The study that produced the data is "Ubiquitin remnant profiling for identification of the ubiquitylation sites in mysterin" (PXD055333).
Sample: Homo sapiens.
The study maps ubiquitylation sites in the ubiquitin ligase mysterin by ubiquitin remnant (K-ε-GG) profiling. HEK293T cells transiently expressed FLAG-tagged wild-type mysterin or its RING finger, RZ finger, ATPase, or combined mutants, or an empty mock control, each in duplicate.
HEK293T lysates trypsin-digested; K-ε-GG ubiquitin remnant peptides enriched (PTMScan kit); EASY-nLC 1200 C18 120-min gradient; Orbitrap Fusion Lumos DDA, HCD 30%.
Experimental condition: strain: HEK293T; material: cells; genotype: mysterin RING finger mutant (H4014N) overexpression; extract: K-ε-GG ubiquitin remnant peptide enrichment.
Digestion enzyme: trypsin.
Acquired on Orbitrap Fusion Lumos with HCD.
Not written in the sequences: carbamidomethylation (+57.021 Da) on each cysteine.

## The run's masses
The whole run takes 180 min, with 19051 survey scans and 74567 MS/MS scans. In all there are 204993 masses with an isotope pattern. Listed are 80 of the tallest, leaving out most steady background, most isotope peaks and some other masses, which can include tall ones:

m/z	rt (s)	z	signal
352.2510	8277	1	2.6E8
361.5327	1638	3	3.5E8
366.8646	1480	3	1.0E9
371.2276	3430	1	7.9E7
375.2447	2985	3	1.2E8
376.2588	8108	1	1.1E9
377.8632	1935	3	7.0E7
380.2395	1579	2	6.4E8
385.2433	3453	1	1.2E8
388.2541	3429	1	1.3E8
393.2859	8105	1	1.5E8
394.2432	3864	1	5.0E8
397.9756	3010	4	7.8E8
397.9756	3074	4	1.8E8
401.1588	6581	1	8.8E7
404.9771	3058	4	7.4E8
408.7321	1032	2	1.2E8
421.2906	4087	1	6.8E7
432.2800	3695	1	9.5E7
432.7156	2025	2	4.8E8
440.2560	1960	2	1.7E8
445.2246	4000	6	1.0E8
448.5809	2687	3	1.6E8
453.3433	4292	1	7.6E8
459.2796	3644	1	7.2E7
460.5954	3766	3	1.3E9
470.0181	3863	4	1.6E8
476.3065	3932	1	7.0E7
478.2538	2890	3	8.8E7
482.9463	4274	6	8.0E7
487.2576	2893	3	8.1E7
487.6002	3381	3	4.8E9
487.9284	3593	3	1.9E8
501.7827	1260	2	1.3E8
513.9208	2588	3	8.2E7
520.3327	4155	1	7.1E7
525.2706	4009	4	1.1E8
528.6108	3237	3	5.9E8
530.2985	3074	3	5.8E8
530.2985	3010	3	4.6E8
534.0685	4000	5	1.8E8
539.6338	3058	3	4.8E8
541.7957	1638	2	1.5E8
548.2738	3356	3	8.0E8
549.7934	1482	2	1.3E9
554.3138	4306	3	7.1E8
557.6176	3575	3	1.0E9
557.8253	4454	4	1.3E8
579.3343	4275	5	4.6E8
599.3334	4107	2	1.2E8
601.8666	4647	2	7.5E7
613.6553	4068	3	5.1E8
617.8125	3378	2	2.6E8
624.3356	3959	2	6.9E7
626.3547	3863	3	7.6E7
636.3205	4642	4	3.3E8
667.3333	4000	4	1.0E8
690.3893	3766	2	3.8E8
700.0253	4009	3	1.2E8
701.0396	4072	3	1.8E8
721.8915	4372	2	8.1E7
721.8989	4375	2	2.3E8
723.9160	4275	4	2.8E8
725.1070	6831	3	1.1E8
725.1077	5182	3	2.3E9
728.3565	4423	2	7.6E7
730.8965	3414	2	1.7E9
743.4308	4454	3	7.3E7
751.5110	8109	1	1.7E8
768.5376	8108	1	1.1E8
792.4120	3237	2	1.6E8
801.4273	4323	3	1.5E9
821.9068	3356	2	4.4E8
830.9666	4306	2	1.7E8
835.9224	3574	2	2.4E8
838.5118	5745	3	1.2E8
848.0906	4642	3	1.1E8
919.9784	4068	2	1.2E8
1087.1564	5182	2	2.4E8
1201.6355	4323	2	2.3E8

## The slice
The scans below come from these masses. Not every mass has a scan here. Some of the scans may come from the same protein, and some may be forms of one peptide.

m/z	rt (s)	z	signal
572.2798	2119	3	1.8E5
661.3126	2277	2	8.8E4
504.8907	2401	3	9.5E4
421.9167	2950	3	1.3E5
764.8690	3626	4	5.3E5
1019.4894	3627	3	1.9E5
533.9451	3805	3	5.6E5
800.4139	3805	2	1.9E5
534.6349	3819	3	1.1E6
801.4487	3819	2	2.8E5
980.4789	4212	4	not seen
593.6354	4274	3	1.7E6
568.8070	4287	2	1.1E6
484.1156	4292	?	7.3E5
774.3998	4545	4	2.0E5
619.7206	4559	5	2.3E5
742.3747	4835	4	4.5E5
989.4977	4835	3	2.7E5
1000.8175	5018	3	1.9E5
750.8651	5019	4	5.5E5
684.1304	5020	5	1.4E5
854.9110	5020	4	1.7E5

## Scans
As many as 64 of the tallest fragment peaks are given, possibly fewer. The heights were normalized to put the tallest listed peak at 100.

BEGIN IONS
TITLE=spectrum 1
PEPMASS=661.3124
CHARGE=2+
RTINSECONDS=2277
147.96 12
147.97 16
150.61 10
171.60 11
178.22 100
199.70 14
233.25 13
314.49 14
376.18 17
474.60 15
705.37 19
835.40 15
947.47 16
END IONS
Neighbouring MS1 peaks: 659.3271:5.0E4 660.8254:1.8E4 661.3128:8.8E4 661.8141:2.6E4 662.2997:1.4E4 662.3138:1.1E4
Peak identities:
705.37,y(6)
947.47,y(8) +LE
Putative peptide: EMNLESK(gg)SGGR
P(correct): 60%
Alternatives: something unlisted - 40%
From: Zinc finger protein 512 (ZNF512, Q96ME7), if the peptide is right

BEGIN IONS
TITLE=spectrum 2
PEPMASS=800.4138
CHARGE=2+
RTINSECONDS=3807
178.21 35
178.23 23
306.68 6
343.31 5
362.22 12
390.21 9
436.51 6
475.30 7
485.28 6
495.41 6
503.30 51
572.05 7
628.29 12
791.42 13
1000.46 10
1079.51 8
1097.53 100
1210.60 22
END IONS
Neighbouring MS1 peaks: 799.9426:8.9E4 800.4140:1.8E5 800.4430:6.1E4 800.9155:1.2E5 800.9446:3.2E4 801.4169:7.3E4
Peak identities:
628.29,y(6)
1000.46,y(10)
1097.53,y(11) +P
1210.60,y(12) +L
390.21,b(2) +K(gg)F
503.30,b(3) +L
1079.51,y(11)-H2O
485.28,b(3)-H2O
362.22,a(2)
475.30,a(3)
Putative peptide: K(gg)FLPGMAIGYSSSK
P(correct): 90%
From: Spermidine synthase (SRM, P19623)

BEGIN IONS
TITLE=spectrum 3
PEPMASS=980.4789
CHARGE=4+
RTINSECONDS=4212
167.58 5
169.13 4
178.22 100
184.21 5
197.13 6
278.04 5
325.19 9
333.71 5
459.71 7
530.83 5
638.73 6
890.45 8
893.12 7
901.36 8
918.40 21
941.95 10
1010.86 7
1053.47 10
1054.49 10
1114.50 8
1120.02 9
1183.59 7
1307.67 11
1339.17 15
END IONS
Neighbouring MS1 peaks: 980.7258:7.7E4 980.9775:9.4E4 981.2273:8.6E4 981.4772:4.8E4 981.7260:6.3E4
Peak identities:
1053.47,y(8)
941.95,y(14)²⁺
1183.59,y(18)²⁺
1339.17,y(21)²⁺ +PLT
893.12,y(21)³⁺
918.40,b(8)
1114.50,b(10) +PV
901.36,b(8)-NH3
325.19,internal-PVQ
Putative peptide: NPSTNFQEPVQPLTQQQVAQM(ox)QLK(gg)YYNSDVHR
P(correct): 60%
Alternatives: something unlisted - 40%
From: Spermidine synthase (SRM, P19623), if the peptide is right

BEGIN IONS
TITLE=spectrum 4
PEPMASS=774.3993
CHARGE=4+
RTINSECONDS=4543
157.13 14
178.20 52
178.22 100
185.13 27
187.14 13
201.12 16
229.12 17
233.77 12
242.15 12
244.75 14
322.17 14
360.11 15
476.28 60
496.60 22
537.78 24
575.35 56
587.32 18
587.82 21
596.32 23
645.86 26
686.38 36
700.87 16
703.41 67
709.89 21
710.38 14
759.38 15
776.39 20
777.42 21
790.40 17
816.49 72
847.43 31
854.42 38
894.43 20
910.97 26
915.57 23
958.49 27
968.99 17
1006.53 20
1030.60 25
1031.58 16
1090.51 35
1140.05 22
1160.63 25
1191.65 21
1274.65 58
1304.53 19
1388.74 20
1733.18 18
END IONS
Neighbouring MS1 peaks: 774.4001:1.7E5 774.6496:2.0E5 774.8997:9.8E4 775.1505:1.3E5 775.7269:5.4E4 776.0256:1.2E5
Peak identities:
476.28,y(3) +SK(gg)K
575.35,y(4) +V
703.41,y(5) +Q
816.49,y(6) +I
915.57,y(7) +V
1030.60,y(8) +D
1274.65,y(10) +DE
229.12,b(2) +EV
777.42,b(7)
1191.65,b(11)
596.32,b(11)²⁺
645.86,b(12)²⁺ +V
709.89,b(13)²⁺ +Q
854.42,b(15)²⁺ +CE
910.97,b(16)²⁺ +I
1090.51,b(19)²⁺ +DED
1140.05,b(20)²⁺ +V
686.38,y(5)-NH3
894.43,y(14)-NH3²⁺
537.78,b(10)-H2O²⁺
587.32,b(11)-H2O²⁺
700.87,b(13)-H2O²⁺
201.12,a(2)
242.15,internal-IQ
360.11,internal-DED
587.82,b(11)-H2O²⁺ M+1
Putative peptide: EVVKHPSVESVVQCEIDEDVIQVSK(gg)K
P(correct): 85%
Alternatives: EVVKHPSVESVVQCEIDEDVIQVSKK(gg) - 10%
From: Spermidine synthase (SRM, P19623)

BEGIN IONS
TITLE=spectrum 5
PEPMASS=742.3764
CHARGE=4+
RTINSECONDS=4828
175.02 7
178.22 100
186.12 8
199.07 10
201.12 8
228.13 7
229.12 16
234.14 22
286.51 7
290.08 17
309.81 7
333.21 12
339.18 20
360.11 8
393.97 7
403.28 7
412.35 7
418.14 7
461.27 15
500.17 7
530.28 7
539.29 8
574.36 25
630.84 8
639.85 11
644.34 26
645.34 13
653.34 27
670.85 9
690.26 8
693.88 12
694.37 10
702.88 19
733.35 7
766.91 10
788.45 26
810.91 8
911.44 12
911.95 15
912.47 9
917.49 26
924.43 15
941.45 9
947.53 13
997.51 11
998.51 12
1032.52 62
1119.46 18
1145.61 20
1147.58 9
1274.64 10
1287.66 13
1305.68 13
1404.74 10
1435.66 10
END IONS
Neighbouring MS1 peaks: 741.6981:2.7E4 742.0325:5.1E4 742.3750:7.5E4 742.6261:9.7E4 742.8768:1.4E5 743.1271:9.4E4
Peak identities:
234.14,y(2) +SK
333.21,y(3) +V
461.27,y(4) +Q
574.36,y(5) +I
788.45,y(7) +DV
917.49,y(8) +E
1032.52,y(9) +D
1145.61,y(10) +I
1274.64,y(11) +E
229.12,b(2) +EV
1305.68,b(11)
653.34,b(11)²⁺
1404.74,b(12) +V
702.88,b(12)²⁺
766.91,b(13)²⁺ +Q
911.44,b(15)²⁺ +CE
1287.66,b(11)-H2O
644.34,b(11)-H2O²⁺
693.88,b(12)-H2O²⁺
694.37,b(12)-NH3²⁺
201.12,a(2)
228.13,internal-VQ
290.08,internal-CE
360.11,internal-DED
911.95,b(15)²⁺ M+1
Putative peptide: EVVK(gg)HPSVESVVQCEIDEDVIQVSK
P(correct): 99%
From: Spermidine synthase (SRM, P19623)

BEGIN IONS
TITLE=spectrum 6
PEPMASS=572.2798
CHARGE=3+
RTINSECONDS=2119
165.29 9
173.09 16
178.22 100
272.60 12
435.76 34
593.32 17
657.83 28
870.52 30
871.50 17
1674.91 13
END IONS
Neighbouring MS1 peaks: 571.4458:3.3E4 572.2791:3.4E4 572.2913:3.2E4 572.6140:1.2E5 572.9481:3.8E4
Peak identities:
870.52,y(6)
435.76,y(6)²⁺
593.32,y(9)²⁺ +EGE
657.83,y(10)²⁺ +E
173.09,a(2)
Putative peptide: EAAEEEGEPEVK(gg)KR
P(correct): 30%
Alternatives: EAAEEEGEPEVKK(gg)R - 30%; something unlisted - 40%
From: Tyrosyl-DNA phosphodiesterase 2 (TDP2, O95551), if the peptide is right

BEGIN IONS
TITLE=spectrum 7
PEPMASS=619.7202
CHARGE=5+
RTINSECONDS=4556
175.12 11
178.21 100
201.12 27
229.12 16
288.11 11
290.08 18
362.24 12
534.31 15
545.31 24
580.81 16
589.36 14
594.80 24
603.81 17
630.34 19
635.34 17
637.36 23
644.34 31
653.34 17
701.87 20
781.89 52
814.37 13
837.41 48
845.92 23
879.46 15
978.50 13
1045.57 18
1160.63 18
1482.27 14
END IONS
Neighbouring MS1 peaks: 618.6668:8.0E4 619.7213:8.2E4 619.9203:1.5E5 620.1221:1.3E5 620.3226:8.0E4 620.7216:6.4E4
Relative to scan 5, the neutral mass is about 128.09 Da heavier. Recurring here: that scan's b(2) and b(11)²⁺. Moved by the same mass: scan 5's y(4) to 589.36 (y(5) here), y(8) to 1045.57 (y(9) here), y(9) to 1160.63 (y(10) here).
Peak identities:
362.24,y(3) +SKK
589.36,y(5) +QV
1045.57,y(9)
1160.63,y(10) +D
580.81,y(10)²⁺
637.36,y(11)²⁺ +I
701.87,y(12)²⁺ +E
781.89,y(13)²⁺ +C
845.92,y(14)²⁺ +Q
229.12,b(2) +EV
603.81,b(10)²⁺
653.34,b(11)²⁺ +V
837.41,y(14)-NH3²⁺
594.80,b(10)-H2O²⁺
644.34,b(11)-H2O²⁺
201.12,a(2)
290.08,internal-CE
Putative peptide: EVVK(gg)HPSVESVVQCEIDEDVIQVSKK
P(correct): 90%
From: Spermidine synthase (SRM, P19623)

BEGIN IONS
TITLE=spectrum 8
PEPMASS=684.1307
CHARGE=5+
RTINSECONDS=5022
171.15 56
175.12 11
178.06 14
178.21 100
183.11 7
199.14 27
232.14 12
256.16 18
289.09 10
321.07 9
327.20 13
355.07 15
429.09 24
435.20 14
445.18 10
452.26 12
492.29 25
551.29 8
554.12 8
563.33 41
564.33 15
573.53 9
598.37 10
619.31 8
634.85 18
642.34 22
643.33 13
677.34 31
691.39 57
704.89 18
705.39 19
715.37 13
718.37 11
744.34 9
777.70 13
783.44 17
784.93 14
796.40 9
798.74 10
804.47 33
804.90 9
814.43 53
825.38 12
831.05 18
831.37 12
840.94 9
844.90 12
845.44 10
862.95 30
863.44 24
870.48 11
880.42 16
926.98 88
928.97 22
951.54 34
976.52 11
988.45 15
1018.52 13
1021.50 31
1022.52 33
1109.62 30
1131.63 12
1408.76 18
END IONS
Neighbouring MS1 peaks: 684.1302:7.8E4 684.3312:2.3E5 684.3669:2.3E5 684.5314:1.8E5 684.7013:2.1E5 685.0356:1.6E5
Peak identities:
175.12,y(1) +R
435.20,y(3) +EM
677.34,y(4) +K(gg)
452.26,y(6)²⁺ +LI
1018.52,y(7) +D
1131.63,y(8) +L
634.85,y(9)²⁺ +H
691.39,y(10)²⁺ +L
619.31,y(13)³⁺ +CQW
1021.50,y(15)²⁺ +GE
715.37,b(7)
814.43,b(8) +V
Putative peptide: TALKEDGVLCCQGECQWLHLDLIK(gg)EMR
P(correct): 90%
From: Spermidine synthase (SRM, P19623)

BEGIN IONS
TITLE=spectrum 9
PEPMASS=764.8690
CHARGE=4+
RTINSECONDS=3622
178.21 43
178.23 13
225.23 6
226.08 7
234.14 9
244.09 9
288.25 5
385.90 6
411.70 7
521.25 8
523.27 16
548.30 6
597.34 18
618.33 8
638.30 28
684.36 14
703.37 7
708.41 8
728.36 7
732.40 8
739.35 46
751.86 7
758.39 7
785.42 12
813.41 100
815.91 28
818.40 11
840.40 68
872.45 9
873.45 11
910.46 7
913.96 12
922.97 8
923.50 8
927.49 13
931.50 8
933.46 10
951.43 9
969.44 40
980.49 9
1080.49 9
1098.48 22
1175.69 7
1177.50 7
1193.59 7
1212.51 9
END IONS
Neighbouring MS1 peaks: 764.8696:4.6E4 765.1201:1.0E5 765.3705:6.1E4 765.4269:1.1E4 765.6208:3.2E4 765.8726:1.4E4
Peak identities:
234.14,y(2) +SK
523.27,y(5) +STT
638.30,y(6) +D
739.35,y(7) +T
840.40,y(8) +T
969.44,y(9) +E
1098.48,y(10) +E
597.34,b(5)
684.36,b(6) +S
813.41,b(7) +E
910.46,b(8) +P
758.39,b(12)²⁺
815.91,b(13)²⁺ +D
872.45,b(14)²⁺ +L
922.97,b(15)²⁺ +T
411.70,y(8)-H2O²⁺
951.43,y(9)-H2O
618.33,b(10)-H2O²⁺
913.96,b(15)-H2O²⁺
785.42,a(7)
226.08,internal-NE-H2O
244.09,internal-NE
818.40,internal-PK(gg)TYVD
Putative peptide: RPETISEPK(gg)TYVDLTNEETTDSTTSK
P(correct): 99%
From: Tyrosyl-DNA phosphodiesterase 2 (TDP2, O95551)

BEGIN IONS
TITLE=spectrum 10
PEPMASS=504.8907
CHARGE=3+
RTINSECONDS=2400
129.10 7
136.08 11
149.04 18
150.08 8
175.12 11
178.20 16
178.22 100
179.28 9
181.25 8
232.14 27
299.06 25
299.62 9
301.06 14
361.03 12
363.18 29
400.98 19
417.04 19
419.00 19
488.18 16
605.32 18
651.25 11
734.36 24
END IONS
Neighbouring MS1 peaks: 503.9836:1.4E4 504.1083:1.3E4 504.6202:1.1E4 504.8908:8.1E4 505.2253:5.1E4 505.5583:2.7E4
Peak identities:
175.12,y(1) +R
232.14,y(2) +G
363.18,y(3) +M
605.32,y(4) +K(gg)
734.36,y(5) +E
488.18,b(4)
651.25,b(5) +Y
136.08,Imm-Y
Putative peptide: CPTEYQEK(gg)MGR
P(correct): 99%
From: G-protein coupled receptor-associated protein LMBRD2 (LMBRD2, Q68DH5)

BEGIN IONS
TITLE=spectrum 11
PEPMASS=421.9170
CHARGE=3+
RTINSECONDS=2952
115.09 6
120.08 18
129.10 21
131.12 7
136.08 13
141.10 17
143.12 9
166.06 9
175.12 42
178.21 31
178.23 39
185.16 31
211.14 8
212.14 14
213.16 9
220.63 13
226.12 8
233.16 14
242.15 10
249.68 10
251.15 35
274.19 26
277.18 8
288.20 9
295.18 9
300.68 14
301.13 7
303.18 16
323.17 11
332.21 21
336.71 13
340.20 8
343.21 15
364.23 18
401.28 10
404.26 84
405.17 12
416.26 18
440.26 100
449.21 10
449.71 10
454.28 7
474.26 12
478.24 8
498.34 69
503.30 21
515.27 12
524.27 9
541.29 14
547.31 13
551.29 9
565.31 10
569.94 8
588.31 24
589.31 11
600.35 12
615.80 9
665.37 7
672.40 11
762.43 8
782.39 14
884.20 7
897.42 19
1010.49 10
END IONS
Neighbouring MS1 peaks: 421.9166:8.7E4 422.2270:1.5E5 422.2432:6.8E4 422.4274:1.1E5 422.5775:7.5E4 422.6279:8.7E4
Peak identities:
175.12,y(1) +R
288.20,y(2) +I
401.28,y(3) +L
498.34,y(4) +P
249.68,y(4)²⁺
251.15,b(2) +LH
364.23,b(3) +L
524.27,b(4) +C
Putative peptide: LHLCK(gg)PLIR
P(correct): 99%
From: PCI domain-containing protein 2 (PCID2, Q5JVF3)

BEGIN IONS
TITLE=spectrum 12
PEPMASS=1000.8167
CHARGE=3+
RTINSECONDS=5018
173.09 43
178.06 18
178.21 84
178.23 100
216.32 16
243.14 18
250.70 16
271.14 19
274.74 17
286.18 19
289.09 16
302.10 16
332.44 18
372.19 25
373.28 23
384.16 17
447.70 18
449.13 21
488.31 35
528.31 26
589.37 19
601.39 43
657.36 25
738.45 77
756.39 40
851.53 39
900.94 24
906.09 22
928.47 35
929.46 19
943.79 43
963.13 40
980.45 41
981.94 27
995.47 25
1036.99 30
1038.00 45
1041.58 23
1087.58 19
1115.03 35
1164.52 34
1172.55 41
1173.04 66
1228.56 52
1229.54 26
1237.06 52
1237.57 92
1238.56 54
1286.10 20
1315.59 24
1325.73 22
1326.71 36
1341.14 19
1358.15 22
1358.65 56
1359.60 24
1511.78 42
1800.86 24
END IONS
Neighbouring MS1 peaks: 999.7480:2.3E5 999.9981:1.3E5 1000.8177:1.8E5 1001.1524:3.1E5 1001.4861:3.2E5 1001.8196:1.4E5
Peak identities:
373.28,y(3) +LIK
488.31,y(4) +D
601.39,y(5) +L
738.45,y(6) +H
851.53,y(7) +L
1325.73,y(10) +CQW
1511.78,y(12) +GE
756.39,y(12)²⁺
980.45,y(15)²⁺ +CCQ
1036.99,y(16)²⁺ +L
1115.03,y(18)²⁺ +GV
1172.55,y(19)²⁺ +D
1237.06,y(20)²⁺ +E
1358.15,y(21)²⁺ +K(gg)
173.09,b(2) +TA
286.18,b(3) +L
528.31,b(4) +K(gg)
657.36,b(5) +E
928.47,b(8) +DGV
1228.56,y(20)-NH3²⁺
302.10,internal-EDG
1173.04,y(19)²⁺ M+1
1237.57,y(20)²⁺ M+1
1358.65,y(21)²⁺ M+1
Putative peptide: TALK(gg)EDGVLCCQGECQWLHLDLIK
P(correct): 99%
From: Spermidine synthase (SRM, P19623)

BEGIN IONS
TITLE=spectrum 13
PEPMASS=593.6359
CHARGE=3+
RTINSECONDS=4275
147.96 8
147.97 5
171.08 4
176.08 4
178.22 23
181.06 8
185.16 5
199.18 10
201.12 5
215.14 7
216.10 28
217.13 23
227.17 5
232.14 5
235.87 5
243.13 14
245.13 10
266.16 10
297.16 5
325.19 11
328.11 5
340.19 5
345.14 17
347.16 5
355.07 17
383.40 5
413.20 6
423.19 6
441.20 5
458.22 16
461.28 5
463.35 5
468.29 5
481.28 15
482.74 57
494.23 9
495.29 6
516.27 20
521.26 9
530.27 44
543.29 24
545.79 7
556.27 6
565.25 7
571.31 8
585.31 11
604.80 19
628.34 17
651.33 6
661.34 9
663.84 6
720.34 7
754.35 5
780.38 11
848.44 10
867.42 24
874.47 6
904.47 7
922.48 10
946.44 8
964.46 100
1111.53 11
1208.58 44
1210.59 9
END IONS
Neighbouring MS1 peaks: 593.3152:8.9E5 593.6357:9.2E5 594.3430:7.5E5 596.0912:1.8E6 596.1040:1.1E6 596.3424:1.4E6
Peak identities:
780.38,y(5)
867.42,y(6) +S
964.46,y(7) +P
482.74,y(7)²⁺
1111.53,y(8) +F
556.27,y(8)²⁺
1208.58,y(9) +P
604.80,y(9)²⁺
661.34,y(10)²⁺ +I
216.10,b(2) +SQ
345.14,b(3) +E
458.22,b(4) +I
571.31,b(5) +I
328.11,b(3)-NH3
441.20,b(4)-NH3
651.33,b(6)-NH3
199.18,internal-II-CO
215.14,internal-EI-CO
217.13,internal-PF-CO
227.17,internal-II
243.13,internal-EI
245.13,internal-PF
Putative peptide: SQEIIPFPSTK(gg)MMR
P(correct): 99%
From: Tyrosyl-DNA phosphodiesterase 2 (TDP2, O95551)

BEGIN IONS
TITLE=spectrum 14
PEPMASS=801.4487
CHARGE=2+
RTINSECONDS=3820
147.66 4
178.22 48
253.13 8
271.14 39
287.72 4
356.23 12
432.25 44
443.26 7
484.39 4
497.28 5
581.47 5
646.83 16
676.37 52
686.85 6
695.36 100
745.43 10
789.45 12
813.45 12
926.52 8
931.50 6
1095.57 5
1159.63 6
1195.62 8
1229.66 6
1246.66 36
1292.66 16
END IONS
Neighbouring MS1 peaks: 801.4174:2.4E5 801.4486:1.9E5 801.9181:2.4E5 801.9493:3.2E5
Peak identities:
432.25,y(4)
676.37,y(6) +PF
789.45,y(7) +I
1159.63,y(10) +QEI
1246.66,y(11) +S
356.23,b(2) +LK(gg)
443.26,b(3) +S
813.45,b(6) +QEI
926.52,b(7) +I
Putative peptide: LK(gg)SQEIIPFPSTK
P(correct): 90%
From: Tyrosyl-DNA phosphodiesterase 2 (TDP2, O95551)

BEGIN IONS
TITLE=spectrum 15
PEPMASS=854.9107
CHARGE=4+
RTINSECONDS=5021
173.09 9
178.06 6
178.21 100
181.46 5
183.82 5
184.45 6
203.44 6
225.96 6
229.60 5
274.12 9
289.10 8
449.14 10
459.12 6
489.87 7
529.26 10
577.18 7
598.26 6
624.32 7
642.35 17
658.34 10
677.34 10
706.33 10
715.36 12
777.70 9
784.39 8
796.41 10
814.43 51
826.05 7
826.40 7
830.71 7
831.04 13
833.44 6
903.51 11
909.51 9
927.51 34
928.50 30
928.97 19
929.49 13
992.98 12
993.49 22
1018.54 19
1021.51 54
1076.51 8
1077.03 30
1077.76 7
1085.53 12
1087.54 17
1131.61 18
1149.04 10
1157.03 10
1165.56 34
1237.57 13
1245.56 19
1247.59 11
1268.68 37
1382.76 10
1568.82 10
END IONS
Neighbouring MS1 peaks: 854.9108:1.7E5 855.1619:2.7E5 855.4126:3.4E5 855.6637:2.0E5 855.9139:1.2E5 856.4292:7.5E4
The same neutral mass as scan 8, at another charge and at about the same time. Shared peaks include that scan's b(7), b(8), y(4), y(7), y(8) and y(15)²⁺.
Peak identities:
677.34,y(4)
903.51,y(6) +LI
1018.54,y(7) +D
1131.61,y(8) +L
1268.68,y(9) +H
992.98,y(14)²⁺
1021.51,y(15)²⁺ +G
1085.53,y(16)²⁺ +Q
1165.56,y(17)²⁺ +C
1245.56,y(18)²⁺ +C
830.71,y(18)³⁺
173.09,b(2) +TA
658.34,b(6)
715.36,b(7) +G
814.43,b(8) +V
927.51,b(9) +L
1087.54,b(10) +C
1247.59,b(11) +C
1076.51,y(16)-H2O²⁺
1077.03,y(16)-NH3²⁺
1157.03,y(17)-NH3²⁺
796.41,b(8)-H2O
909.51,b(9)-H2O
274.12,internal-LC
289.10,internal-CQ
831.04,y(18)³⁺ M+1
Putative peptide: TALKEDGVLCCQGECQWLHLDLIK(gg)EMR
P(correct): 99%
From: Spermidine synthase (SRM, P19623)

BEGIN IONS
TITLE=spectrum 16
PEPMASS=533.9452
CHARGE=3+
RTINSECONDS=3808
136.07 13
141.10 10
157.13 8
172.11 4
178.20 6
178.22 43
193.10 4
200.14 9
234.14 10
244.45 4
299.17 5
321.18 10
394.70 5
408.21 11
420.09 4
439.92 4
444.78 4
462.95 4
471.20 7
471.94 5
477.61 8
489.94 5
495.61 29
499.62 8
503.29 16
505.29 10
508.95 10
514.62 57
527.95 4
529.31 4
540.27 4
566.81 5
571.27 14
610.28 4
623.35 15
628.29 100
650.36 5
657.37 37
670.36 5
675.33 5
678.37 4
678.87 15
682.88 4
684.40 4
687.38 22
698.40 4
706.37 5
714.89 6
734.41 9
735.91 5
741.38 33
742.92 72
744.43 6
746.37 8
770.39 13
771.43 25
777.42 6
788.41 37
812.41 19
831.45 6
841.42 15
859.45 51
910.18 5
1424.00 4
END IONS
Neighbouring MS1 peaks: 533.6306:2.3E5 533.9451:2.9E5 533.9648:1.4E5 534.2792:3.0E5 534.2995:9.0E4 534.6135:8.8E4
Peak identities:
234.14,y(2) +SK
321.18,y(3) +S
408.21,y(4) +S
571.27,y(5) +Y
628.29,y(6) +G
741.38,y(7) +I
812.41,y(8) +A
503.29,b(3) +K(gg)FL
657.37,b(5) +PG
788.41,b(6) +M
394.70,b(6)²⁺
859.45,b(7) +A
610.28,y(6)-H2O
540.27,y(11)-H2O²⁺
675.33,b(12)-NH3²⁺
831.45,a(7)
136.07,Imm-Y
Putative peptide: K(gg)FLPGMAIGYSSSK
P(correct): 99%
From: Spermidine synthase (SRM, P19623)

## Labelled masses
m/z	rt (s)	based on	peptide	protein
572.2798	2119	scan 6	EAAEEEGEPEVK(gg)KR (only a guess)	TDP2, if the peptide is right
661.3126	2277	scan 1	EMNLESK(gg)SGGR (uncertain)	ZNF512, if the peptide is right
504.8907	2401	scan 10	CPTEYQEK(gg)MGR	LMBRD2
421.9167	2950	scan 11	LHLCK(gg)PLIR	PCID2
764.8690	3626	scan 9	RPETISEPK(gg)TYVDLTNEETTDSTTSK	TDP2
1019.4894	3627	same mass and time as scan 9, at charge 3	RPETISEPK(gg)TYVDLTNEETTDSTTSK	TDP2
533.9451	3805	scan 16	K(gg)FLPGMAIGYSSSK	SRM
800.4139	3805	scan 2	K(gg)FLPGMAIGYSSSK	SRM
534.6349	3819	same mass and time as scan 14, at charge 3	LK(gg)SQEIIPFPSTK	TDP2
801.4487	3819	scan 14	LK(gg)SQEIIPFPSTK	TDP2
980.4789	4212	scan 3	NPSTNFQEPVQPLTQQQVAQM(ox)QLK(gg)YYNSDVHR (uncertain)	SRM, if the peptide is right
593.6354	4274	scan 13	SQEIIPFPSTK(gg)MMR	TDP2
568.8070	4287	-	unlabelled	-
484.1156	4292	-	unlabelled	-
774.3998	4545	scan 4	EVVKHPSVESVVQCEIDEDVIQVSK(gg)K (site uncertain)	SRM
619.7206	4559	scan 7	EVVK(gg)HPSVESVVQCEIDEDVIQVSKK	SRM
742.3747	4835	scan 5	EVVK(gg)HPSVESVVQCEIDEDVIQVSK	SRM
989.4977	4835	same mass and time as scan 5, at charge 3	EVVK(gg)HPSVESVVQCEIDEDVIQVSK	SRM
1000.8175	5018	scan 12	TALK(gg)EDGVLCCQGECQWLHLDLIK	SRM
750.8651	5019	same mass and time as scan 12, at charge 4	TALK(gg)EDGVLCCQGECQWLHLDLIK	SRM
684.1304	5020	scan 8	TALKEDGVLCCQGECQWLHLDLIK(gg)EMR	SRM
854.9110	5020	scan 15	TALKEDGVLCCQGECQWLHLDLIK(gg)EMR	SRM

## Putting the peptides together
- Scans 2, 4, 5, 7, 8, 12, 15 and 16: 5 peptides of Spermidine synthase (SRM, P19623). These scans cover residues 110-148 and 195-221 of its 302 residues. Scan 3 may belong here too.
- Scans 9, 13 and 14: 3 peptides of Tyrosyl-DNA phosphodiesterase 2 (TDP2, O95551). These scans cover residues 74-99 and 191-206 of its 362 residues. Scan 6 may belong here too.